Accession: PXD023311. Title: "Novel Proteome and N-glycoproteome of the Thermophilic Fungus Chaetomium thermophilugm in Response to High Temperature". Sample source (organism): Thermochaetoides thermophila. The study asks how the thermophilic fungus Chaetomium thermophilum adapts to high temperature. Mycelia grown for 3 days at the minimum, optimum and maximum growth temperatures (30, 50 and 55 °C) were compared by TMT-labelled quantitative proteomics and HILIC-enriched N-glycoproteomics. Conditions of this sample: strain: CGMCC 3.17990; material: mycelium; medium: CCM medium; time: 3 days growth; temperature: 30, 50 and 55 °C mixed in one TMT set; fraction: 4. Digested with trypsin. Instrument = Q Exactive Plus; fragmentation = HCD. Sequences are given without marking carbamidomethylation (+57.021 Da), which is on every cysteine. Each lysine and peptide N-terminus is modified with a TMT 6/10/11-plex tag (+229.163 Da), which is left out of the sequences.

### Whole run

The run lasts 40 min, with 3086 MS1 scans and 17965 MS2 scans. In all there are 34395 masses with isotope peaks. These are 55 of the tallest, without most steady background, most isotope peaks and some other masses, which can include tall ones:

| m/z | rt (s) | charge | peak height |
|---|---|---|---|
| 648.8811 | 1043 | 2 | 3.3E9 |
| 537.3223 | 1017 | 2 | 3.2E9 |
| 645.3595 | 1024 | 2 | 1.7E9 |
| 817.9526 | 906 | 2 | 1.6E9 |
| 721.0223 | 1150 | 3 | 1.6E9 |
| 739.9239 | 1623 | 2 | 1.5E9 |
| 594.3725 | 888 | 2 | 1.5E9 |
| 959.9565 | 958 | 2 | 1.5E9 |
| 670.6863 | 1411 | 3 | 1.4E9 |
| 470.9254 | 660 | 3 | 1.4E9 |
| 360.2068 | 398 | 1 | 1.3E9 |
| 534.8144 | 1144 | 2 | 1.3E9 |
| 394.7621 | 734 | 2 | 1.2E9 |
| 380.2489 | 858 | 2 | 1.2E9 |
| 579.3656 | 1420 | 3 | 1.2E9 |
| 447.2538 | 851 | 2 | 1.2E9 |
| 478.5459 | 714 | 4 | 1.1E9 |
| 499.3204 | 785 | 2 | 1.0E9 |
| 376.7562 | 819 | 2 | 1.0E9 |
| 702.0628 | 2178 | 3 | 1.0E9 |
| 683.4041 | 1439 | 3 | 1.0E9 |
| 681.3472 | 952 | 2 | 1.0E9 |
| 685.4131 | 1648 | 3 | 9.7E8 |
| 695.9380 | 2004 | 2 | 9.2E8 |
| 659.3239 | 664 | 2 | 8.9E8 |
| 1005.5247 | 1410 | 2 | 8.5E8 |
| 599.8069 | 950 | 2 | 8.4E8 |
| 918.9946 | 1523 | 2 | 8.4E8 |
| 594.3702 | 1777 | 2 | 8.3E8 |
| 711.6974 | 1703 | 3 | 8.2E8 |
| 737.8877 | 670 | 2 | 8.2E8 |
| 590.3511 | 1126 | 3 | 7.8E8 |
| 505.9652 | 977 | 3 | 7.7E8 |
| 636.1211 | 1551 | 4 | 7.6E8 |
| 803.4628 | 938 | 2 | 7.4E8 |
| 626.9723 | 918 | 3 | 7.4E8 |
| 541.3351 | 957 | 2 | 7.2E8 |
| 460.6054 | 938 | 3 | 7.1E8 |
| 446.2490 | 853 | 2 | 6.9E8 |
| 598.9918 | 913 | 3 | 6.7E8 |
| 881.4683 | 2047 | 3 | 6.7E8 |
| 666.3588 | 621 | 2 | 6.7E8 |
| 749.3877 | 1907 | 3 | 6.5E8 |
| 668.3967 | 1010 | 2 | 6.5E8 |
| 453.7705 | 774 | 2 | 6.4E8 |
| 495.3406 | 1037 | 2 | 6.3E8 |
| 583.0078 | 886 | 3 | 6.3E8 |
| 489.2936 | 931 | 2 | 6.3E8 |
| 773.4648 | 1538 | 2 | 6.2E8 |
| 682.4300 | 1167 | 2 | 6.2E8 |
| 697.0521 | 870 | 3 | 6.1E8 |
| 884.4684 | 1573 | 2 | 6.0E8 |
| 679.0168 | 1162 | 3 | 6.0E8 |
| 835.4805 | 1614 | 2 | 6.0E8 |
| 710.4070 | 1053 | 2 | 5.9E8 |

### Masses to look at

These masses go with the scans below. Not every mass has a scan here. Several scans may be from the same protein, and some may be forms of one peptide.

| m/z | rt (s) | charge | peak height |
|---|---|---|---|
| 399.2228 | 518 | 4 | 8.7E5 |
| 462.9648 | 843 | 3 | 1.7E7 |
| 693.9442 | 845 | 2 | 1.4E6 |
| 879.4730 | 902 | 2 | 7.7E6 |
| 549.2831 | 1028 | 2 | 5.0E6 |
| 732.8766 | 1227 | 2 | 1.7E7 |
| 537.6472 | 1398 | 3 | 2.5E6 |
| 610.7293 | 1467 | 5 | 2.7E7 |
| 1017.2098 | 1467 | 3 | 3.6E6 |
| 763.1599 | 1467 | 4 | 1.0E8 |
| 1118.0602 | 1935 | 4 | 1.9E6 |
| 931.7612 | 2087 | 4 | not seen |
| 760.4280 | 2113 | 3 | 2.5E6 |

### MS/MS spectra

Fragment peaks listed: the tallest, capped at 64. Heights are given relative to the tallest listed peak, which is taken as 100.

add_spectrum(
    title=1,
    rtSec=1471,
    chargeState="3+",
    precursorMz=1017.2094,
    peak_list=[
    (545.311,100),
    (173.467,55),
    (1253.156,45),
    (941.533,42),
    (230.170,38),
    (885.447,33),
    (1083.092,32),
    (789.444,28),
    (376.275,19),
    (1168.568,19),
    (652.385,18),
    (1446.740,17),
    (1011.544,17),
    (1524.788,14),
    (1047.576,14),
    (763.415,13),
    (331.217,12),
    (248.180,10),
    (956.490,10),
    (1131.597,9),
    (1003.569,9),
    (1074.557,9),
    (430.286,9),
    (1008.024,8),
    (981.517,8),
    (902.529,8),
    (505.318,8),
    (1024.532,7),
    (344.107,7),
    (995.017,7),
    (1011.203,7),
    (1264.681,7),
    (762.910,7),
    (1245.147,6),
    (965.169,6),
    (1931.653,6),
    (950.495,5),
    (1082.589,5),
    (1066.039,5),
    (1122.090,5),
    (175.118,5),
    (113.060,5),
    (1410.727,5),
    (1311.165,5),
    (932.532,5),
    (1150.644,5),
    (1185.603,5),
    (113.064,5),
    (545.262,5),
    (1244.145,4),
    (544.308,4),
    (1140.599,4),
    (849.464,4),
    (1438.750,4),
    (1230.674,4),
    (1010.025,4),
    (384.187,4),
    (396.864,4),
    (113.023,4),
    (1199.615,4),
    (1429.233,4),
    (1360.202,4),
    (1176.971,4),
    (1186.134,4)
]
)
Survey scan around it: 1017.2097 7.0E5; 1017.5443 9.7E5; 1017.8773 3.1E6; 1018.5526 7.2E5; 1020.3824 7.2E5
Putative IDs:
1) TVDPQDAPDKPYNFTIHFEK	0.99
From: Argininosuccinate synthase (CTHT_0016030, G0S254, Chaetomium thermophilum)
Peak identities:
545.31	b(3)
1253.16	y(17)++
941.53	y(11)++
230.17	whole tag
885.45	b(6)
1083.09	y(14)++
789.44	y(4)
376.28	y(1)
1168.57	b(9)
652.39	y(3)
1011.54	precursor-NH3+++
1524.79	y(10)
1047.58	y(13)++
763.42	b(10)++
331.22	b(1)
956.49	b(7)
1131.60	y(15)-H2O++
1003.57	y(6)
1074.56	b(15)++
430.29	b(2)
902.53	y(5)
505.32	y(2)
1011.20	precursor-H2O+++
1264.68	y(8)
762.91	y(10)++
950.50	b(13)++
1066.04	b(15)-NH3++
1122.09	b(16)-H2O++
1410.73	y(9)-NH3
932.53	y(11)-H2O++
1150.64	y(7)
1244.15	y(17)-H2O++
1140.60	y(15)++
1199.62	b(17)++
1360.20	y(19)++

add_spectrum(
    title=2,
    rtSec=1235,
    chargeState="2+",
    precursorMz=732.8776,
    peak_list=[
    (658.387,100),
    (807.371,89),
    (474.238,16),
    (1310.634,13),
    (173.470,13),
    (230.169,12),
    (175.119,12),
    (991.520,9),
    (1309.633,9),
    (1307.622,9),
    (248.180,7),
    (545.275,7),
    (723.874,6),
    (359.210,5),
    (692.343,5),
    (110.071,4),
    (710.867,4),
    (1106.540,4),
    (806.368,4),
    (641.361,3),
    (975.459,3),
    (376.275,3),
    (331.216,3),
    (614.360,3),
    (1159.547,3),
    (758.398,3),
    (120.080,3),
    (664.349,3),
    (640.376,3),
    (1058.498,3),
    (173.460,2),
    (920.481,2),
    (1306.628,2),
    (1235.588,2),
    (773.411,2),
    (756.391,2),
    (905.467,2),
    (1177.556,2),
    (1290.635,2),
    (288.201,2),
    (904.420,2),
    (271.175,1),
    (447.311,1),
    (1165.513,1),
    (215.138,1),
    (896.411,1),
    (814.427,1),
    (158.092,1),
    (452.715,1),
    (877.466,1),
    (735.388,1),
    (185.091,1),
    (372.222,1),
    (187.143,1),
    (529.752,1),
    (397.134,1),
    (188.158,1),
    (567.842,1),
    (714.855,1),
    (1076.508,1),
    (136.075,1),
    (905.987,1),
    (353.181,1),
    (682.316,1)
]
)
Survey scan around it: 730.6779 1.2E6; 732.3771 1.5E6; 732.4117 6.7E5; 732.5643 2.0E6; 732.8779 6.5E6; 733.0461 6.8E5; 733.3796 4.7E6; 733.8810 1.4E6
Putative IDs:
1) EDAFDPATTIR	0.99
From: Elongator complex protein 2 (CTHT_0062040, G0SE12, Chaetomium thermophilum)
Peak identities:
658.39	y(6)
807.37	b(5)
474.24	b(2)
230.17	whole tag
175.12	y(1)
991.52	y(9)
545.28	b(3)
723.87	precursor-H2O++
359.21	b(1)
692.34	b(4)
1106.54	y(10)
641.36	y(6)-NH3
975.46	b(7)
331.22	a(1)
1159.55	b(9)-H2O
120.08	imm. F
664.35	a(4)
640.38	y(6)-H2O
1058.50	b(8)-H2O
920.48	y(8)
773.41	y(7)
756.39	y(7)-NH3
1177.56	b(9)
1290.64	b(10)
288.20	y(2)
904.42	b(6)
271.18	y(2)-NH3
215.14	int TI
158.09	y(1)-NH3
372.22	y(3)-NH3
187.14	int TI-CO
1076.51	b(8)

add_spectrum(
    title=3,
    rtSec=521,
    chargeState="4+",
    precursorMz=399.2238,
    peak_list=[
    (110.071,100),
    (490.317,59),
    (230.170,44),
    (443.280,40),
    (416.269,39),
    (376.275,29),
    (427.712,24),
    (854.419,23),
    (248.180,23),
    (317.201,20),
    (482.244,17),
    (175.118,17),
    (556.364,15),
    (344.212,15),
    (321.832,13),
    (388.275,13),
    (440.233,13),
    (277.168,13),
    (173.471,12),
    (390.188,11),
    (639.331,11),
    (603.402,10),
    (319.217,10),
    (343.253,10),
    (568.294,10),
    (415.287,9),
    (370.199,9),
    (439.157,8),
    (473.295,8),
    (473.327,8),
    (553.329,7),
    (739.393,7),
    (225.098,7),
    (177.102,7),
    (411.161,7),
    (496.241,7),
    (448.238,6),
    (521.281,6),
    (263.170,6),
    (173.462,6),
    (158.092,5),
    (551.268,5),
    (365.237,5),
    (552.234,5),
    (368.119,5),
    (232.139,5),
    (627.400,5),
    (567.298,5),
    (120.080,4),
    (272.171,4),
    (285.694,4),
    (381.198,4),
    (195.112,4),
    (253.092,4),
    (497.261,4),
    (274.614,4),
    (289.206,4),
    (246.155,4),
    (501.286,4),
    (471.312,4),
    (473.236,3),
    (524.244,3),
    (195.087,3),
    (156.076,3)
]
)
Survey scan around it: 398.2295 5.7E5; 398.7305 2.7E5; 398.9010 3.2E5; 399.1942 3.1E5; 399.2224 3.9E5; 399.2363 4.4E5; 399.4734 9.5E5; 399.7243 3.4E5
Putative IDs:
1) SVHADDHINK	0.99
From: Putative pyridoxal phosphate binding protein (CTHT_0003130, G0RZJ0, Chaetomium thermophilum)
Peak identities:
110.07	imm. H
490.32	y(2)
230.17	whole tag
416.27	b(2)
376.28	y(1)
427.71	b(6)++
854.42	b(6)
317.20	b(1)
388.28	a(2)
277.17	b(3)++
603.40	y(3)
370.20	b(5)++
439.16	int HADD
473.30	y(2)-NH3
553.33	b(3)
739.39	b(5)
225.10	int DH-CO
496.24	b(7)++
521.28	y(7)++
368.12	int DDH
253.09	int DH
289.21	a(1)
Probable second peptide in the scan: NVLAQGHAR (3+, m/z 398.90): y(1) 175.12, y(2) 246.16, y(4) 440.23, b(2) 443.28, b(3) 556.36, y(5) 568.29, b(4) 627.40, y(6) 639.33

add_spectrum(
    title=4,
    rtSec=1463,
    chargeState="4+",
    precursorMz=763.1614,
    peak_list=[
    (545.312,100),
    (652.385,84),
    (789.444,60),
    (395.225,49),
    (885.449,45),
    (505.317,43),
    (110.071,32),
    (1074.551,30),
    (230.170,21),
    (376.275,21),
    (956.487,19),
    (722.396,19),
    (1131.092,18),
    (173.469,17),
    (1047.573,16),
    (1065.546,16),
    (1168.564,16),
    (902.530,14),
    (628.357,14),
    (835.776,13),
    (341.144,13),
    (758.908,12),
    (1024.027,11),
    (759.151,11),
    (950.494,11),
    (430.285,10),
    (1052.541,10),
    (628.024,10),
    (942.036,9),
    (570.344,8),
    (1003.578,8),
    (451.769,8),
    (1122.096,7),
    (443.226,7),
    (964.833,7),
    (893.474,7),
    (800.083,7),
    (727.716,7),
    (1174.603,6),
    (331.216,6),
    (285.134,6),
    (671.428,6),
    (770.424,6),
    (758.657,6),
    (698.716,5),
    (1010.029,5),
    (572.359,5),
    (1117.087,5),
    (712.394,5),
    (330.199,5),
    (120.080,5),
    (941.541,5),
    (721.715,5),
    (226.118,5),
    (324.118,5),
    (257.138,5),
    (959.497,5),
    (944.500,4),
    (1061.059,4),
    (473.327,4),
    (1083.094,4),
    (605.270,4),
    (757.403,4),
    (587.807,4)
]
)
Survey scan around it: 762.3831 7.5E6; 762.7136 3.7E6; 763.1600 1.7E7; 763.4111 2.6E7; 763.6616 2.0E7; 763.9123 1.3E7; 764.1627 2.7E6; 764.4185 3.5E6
Same neutral mass as scan 1, at another charge and at about the same time. The peaks in common include that scan's y(2), y(3), y(4), y(5), y(6), y(11)++, y(13)++ and y(14)++.
Putative IDs:
1) TVDPQDAPDKPYNFTIHFEK	0.99
From: Argininosuccinate synthase (CTHT_0016030, G0S254, Chaetomium thermophilum)
Peak identities:
545.31	b(3)
652.39	y(3)
789.44	y(4)
395.23	y(4)++
885.45	b(6)
505.32	y(2)
110.07	imm. H
1074.55	b(15)++
230.17	whole tag
376.28	y(1)
956.49	b(7)
722.40	y(14)+++
1131.09	b(16)++
1047.57	y(13)++
1065.55	b(15)-H2O++
1168.56	b(9)
902.53	y(5)
628.36	y(11)+++ isotope
835.78	y(17)+++
341.14	int DPQ
758.91	precursor-NH3++++
1024.03	b(14)++
950.49	b(13)++
430.29	b(2)
628.02	y(11)+++
942.04	y(11)++ isotope
570.34	int PDK
1003.58	y(6)
451.77	y(5)++
1122.10	b(16)-H2O++
893.47	b(12)++
800.08	b(17)+++
331.22	b(1)
285.13	int HF
770.42	b(5)
758.66	precursor-H2O++++
698.72	y(13)+++
120.08	imm. F
941.54	y(11)++
226.12	int PQ
257.14	int HF-CO
944.50	int PDKPYN
1083.09	y(14)++

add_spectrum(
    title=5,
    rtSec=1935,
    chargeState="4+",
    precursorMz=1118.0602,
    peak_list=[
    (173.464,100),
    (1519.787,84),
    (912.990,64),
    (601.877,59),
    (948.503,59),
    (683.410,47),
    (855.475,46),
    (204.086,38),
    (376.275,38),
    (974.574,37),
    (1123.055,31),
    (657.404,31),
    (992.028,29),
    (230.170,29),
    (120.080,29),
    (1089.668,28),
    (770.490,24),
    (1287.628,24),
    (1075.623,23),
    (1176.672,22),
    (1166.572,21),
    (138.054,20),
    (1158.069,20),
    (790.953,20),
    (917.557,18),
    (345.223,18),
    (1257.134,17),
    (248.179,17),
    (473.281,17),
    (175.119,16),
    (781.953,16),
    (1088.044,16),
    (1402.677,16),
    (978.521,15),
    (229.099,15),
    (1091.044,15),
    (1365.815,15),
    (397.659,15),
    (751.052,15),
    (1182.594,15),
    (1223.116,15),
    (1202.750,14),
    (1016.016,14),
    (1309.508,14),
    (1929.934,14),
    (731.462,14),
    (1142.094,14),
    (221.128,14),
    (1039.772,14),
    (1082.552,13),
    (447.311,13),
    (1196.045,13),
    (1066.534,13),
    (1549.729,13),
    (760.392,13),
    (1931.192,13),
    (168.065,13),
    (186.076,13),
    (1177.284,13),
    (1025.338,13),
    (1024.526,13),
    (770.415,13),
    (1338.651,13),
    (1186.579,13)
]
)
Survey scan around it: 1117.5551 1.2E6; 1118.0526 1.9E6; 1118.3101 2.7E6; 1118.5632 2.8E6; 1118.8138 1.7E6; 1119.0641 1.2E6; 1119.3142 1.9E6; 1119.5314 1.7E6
Putative IDs:
1) KSNTSILYSQEDASM[Oxidation]DSLETFQPMDTTGFIAIQGIR	0.99
From: Argininosuccinate synthase (CTHT_0016030, G0S254, Chaetomium thermophilum)
Peak identities:
1519.79	y(14)
912.99	b(12)++
601.88	b(7)++
948.50	b(13)++
683.41	b(8)++
855.48	b(11)++
974.57	y(9)
1123.06	b(16)++
657.40	y(6)
992.03	b(14)++
230.17	whole tag
120.08	imm. F
1089.67	b(6)
770.49	y(7)
1287.63	b(19)++
1075.62	y(10)
1176.67	y(11)
1166.57	b(17)++
1158.07	b(17)-NH3++
790.95	b(10)++
917.56	y(8)
345.22	y(3)
473.28	y(4)
175.12	y(1)
781.95	b(10)-H2O++
1402.68	b(21)-H2O++
229.10	int PM
1365.82	b(8)
1223.12	b(18)++
1202.75	b(7)
760.39	y(14)++

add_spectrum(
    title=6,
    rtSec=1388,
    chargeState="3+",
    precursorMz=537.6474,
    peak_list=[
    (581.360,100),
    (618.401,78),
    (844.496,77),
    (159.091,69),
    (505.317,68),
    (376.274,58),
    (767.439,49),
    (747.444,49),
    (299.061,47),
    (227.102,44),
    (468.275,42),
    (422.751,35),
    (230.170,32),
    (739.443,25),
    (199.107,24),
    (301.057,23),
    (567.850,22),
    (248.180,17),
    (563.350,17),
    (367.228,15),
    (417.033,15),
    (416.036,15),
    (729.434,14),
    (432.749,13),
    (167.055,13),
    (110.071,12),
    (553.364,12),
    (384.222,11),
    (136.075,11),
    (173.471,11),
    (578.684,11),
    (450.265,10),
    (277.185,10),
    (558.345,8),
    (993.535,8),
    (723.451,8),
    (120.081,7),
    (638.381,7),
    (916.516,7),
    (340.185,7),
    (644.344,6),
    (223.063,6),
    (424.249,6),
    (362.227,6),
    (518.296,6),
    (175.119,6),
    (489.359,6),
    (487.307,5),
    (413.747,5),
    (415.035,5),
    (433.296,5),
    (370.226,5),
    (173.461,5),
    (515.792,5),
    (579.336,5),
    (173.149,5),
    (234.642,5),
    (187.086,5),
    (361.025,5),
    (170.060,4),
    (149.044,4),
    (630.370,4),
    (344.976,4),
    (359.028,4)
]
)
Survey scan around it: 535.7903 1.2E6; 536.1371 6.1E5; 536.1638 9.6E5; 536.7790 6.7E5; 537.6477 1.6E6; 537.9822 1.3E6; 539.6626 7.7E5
Putative IDs:
1) HTLWPEIEK	0.99
From: Elongator complex protein 2 (CTHT_0062040, G0SE12, Chaetomium thermophilum)
Peak identities:
581.36	b(3)
618.40	y(3)
844.50	y(5)
159.09	imm. W
505.32	y(2)
376.27	y(1)
767.44	b(4)
747.44	y(4)
227.10	int PE
468.28	b(2)
422.75	y(5)++
230.17	whole tag
739.44	a(4)
199.11	int PE-CO
563.35	b(3)-H2O
367.23	b(1)
729.43	y(4)-H2O
432.75	b(5)++
110.07	imm. H
553.36	a(3)
384.22	b(4)++
450.27	b(2)-H2O
993.54	b(6)
340.19	int PEI
487.31	y(2)-H2O
413.75	y(5)-H2O++
515.79	y(6)++
234.64	b(2)++

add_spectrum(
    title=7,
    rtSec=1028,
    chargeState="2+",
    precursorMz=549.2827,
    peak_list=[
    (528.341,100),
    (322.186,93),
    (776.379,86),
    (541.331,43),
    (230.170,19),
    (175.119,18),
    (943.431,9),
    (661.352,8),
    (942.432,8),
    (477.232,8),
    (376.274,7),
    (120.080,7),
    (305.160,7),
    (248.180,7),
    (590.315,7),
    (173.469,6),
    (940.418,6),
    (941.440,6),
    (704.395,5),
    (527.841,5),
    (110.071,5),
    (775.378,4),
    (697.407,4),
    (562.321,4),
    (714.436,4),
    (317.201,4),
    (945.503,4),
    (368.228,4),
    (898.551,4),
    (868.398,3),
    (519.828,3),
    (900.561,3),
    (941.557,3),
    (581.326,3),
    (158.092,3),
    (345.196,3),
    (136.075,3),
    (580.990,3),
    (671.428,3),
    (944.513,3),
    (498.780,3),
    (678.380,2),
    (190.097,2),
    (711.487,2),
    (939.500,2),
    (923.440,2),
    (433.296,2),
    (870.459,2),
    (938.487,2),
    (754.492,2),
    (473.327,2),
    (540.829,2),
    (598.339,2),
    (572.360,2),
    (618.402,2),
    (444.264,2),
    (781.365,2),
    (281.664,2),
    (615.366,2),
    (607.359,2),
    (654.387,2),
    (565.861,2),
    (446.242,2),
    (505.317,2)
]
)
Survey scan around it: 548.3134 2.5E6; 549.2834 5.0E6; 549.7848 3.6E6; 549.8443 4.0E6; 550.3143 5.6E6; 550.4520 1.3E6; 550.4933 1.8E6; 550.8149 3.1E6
Putative IDs:
1) SCIADFR	0.99
From: non-specific serine/threonine protein kinase (CTHT_0005670, G0RY73, Chaetomium thermophilum)
Peak identities:
322.19	y(2)
776.38	b(5)
230.17	whole tag
175.12	y(1)
661.35	b(4)
477.23	b(2)
120.08	imm. F
305.16	y(2)-NH3
590.32	b(3)
562.32	a(3)
317.20	b(1)
158.09	y(1)-NH3
923.44	b(6)
781.37	y(6)

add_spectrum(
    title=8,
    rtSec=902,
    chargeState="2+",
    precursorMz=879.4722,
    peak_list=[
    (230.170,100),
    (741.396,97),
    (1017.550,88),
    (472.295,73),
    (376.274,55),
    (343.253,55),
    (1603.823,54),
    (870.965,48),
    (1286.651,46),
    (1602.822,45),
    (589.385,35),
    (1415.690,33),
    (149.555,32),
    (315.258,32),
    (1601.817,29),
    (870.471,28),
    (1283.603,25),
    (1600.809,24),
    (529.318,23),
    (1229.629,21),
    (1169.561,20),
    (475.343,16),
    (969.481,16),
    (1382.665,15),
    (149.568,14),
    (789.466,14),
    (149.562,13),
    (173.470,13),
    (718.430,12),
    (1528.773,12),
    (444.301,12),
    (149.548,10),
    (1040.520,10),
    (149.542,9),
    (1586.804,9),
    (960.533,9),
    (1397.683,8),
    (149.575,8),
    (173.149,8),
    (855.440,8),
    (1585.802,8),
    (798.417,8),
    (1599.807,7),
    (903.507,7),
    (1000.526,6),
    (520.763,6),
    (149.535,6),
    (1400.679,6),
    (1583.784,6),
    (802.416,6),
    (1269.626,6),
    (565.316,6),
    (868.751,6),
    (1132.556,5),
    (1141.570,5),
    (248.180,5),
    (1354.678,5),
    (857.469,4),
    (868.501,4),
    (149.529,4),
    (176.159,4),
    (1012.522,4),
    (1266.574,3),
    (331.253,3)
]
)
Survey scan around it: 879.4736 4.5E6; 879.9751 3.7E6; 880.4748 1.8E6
Putative IDs:
1) IEGPDGGNAENVK	0.99
From: non-specific serine/threonine protein kinase (CTHT_0005670, G0RY73, Chaetomium thermophilum)
Peak identities:
230.17	whole tag
741.40	b(5)
1017.55	y(8)
472.30	b(2)
376.27	y(1)
343.25	b(1)
870.97	precursor-NH3++
1286.65	y(11)
589.39	y(3)
1415.69	y(12)
315.26	a(1)
870.47	precursor-H2O++
1283.60	b(11)
529.32	b(3)
1229.63	y(10)
1169.56	b(10)
475.34	y(2)
969.48	b(8)
1382.67	b(12)
789.47	y(5)
718.43	y(4)
444.30	a(2)
1040.52	b(9)
960.53	y(7)
1397.68	y(12)-H2O
855.44	b(7)
798.42	b(6)
903.51	y(6)
1000.53	y(8)-NH3
1269.63	y(11)-NH3
1141.57	a(10)
1354.68	a(12)
1012.52	a(9)
1266.57	b(11)-NH3

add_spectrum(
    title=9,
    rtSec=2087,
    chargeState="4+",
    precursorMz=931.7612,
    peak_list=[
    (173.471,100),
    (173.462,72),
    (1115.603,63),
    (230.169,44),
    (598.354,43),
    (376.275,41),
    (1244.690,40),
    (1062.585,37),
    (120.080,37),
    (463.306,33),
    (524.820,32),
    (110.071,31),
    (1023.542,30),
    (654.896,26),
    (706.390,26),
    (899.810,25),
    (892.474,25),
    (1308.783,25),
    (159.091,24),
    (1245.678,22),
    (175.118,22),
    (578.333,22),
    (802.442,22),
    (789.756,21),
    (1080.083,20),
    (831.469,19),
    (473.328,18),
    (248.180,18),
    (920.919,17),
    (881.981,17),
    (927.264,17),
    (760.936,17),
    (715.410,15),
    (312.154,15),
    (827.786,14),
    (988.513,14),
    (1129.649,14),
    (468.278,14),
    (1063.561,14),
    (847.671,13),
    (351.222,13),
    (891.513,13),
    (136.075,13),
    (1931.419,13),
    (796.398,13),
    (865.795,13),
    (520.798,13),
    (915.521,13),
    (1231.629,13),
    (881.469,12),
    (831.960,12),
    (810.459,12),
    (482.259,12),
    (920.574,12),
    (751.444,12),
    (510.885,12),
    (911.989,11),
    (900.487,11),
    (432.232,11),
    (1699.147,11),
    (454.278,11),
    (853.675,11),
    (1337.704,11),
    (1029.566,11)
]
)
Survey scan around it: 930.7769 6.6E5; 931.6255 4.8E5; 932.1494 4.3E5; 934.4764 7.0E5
Putative IDs:
1) VEDFLDDKLQTPADLAHIDTLLSAVELQR	0.90
From: RAD50-interacting protein 1 (CTHT_0016280, G0S279, Chaetomium thermophilum)
Peak identities:
1115.60	b(16)++
230.17	whole tag
1244.69	y(11)
120.08	imm. F
110.07	imm. H
1023.54	b(14)++
175.12	y(1)
802.44	y(7)
789.76	b(17)+++
1080.08	b(15)++
831.47	b(10)++
881.98	b(11)++
927.26	precursor-H2O++++
715.41	y(6)
1129.65	y(10)
865.80	b(19)+++
915.52	y(8)

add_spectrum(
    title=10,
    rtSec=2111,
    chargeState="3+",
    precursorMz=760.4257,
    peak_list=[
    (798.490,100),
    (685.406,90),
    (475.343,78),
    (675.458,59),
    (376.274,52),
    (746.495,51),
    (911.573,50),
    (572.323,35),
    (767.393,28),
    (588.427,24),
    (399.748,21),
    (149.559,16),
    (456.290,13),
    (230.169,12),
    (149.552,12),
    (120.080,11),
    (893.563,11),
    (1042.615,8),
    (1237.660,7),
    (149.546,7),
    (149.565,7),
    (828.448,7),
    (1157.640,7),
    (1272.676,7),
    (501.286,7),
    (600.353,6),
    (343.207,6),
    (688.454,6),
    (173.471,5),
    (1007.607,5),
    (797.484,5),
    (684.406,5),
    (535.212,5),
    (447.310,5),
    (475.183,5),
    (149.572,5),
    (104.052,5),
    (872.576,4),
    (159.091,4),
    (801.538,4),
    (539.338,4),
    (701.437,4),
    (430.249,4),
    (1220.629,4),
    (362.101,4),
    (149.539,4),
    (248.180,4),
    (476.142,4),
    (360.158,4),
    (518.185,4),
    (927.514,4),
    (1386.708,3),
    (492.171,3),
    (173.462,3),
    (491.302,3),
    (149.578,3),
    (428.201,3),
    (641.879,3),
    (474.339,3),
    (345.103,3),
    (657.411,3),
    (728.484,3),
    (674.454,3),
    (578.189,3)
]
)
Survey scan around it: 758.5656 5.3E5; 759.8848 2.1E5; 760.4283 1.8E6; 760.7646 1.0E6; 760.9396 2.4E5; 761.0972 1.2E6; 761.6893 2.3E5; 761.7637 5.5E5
Putative IDs:
1) EAAAIILMDDNFASIVK	0.99
From: Calcium-transporting ATPase (CTHT_0049840, G0SBD2, Chaetomium thermophilum)
Peak identities:
798.49	b(6)
685.41	b(5)
475.34	y(2)
675.46	y(4)
376.27	y(1)
746.50	y(5)
911.57	b(7)
572.32	b(4)
588.43	y(3)
230.17	whole tag
120.08	imm. F
893.56	y(6)
1042.62	b(8)
1237.66	y(9)
1157.64	b(9)
1272.68	b(10)
501.29	b(3)
1007.61	y(7)
475.18	int LMDD
104.05	imm. M
430.25	b(2)
1220.63	y(9)-NH3
362.10	int MDD
476.14	int MDDN
360.16	int LMD
1386.71	b(11)
492.17	int DDNF
345.10	int DDN
657.41	a(5)
728.48	y(5)-H2O

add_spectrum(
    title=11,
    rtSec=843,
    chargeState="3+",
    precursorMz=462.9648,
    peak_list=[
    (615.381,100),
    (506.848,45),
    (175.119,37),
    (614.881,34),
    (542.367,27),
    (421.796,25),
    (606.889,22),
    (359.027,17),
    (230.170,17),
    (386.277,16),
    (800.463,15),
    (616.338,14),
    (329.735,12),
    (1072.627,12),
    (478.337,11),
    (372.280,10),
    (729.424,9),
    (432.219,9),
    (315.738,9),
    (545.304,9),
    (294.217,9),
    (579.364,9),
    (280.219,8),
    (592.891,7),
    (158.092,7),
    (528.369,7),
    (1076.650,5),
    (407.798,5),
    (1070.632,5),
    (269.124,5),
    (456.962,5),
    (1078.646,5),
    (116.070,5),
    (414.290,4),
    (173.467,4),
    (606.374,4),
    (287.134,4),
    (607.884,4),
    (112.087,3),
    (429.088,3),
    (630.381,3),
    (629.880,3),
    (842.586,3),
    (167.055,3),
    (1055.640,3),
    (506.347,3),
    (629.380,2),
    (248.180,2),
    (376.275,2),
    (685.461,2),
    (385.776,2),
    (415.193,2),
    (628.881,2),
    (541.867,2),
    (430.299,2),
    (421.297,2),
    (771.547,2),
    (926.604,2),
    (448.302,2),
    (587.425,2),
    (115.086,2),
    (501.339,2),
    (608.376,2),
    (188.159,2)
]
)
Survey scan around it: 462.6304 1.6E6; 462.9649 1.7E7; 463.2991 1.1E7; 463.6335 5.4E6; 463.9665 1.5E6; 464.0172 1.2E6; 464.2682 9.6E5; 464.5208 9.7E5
Putative IDs:
1) KALALGAER	0.99
From: Argininosuccinate synthase (CTHT_0016030, G0S254, Chaetomium thermophilum)
Peak identities:
506.85	b(6)++
175.12	y(1)
542.37	b(7)++
421.80	b(4)++
606.89	b(8)++
230.17	whole tag
386.28	b(3)++
800.46	y(8)
616.34	y(6)
329.74	b(2)++
478.34	b(5)++
729.42	y(7)
432.22	y(4)
545.30	y(5)
294.22	b(1)++
158.09	y(1)-NH3
456.96	precursor-H2O+++
287.13	y(2)-NH3
112.09	imm. R-NH3
842.59	b(4)
415.19	y(4)-NH3
771.55	b(3)
587.43	b(1)

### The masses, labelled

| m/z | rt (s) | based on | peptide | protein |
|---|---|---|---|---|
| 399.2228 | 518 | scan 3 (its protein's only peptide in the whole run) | SVHADDHINK | Putative pyridoxal phosphate binding protein (G0RZJ0) (rests on one peptide) |
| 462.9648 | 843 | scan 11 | KALALGAER | Argininosuccinate synthase (G0S254) |
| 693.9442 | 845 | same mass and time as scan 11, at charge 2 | KALALGAER | Argininosuccinate synthase (G0S254) |
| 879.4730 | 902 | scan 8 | IEGPDGGNAENVK | non-specific serine/threonine protein kinase (G0RY73) |
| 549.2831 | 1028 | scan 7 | SCIADFR | non-specific serine/threonine protein kinase (G0RY73) |
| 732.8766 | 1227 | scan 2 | EDAFDPATTIR | Elongator complex protein 2 (G0SE12) |
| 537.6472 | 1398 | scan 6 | HTLWPEIEK | Elongator complex protein 2 (G0SE12) |
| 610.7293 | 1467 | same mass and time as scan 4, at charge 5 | TVDPQDAPDKPYNFTIHFEK | Argininosuccinate synthase (G0S254) |
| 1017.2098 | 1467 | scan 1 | TVDPQDAPDKPYNFTIHFEK | Argininosuccinate synthase (G0S254) |
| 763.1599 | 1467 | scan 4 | TVDPQDAPDKPYNFTIHFEK | Argininosuccinate synthase (G0S254) |
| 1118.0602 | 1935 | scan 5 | KSNTSILYSQEDASM[Oxidation]DSLETFQPMDTTGFIAIQGIR | Argininosuccinate synthase (G0S254) |
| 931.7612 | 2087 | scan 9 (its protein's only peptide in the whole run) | VEDFLDDKLQTPADLAHIDTLLSAVELQR | RAD50-interacting protein 1 (G0S279) (rests on one peptide) |
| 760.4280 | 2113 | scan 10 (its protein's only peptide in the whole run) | EAAAIILMDDNFASIVK | Calcium-transporting ATPase (G0SBD2) (rests on one peptide) |

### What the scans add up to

- Scans 1, 4, 5 and 11: 3 peptides of Argininosuccinate synthase (CTHT_0016030, G0S254, Chaetomium thermophilum). These scans cover residues 75-83, 235-254 and 388-423 of its 981 residues.
- Scans 2 and 6: 2 peptides of Elongator complex protein 2 (CTHT_0062040, G0SE12, Chaetomium thermophilum). These scans cover residues 563-573 and 591-599 of its 858 residues.
- Scans 7 and 8: 2 peptides of non-specific serine/threonine protein kinase (CTHT_0005670, G0RY73, Chaetomium thermophilum). These scans cover residues 136-148 and 429-435 of its 657 residues.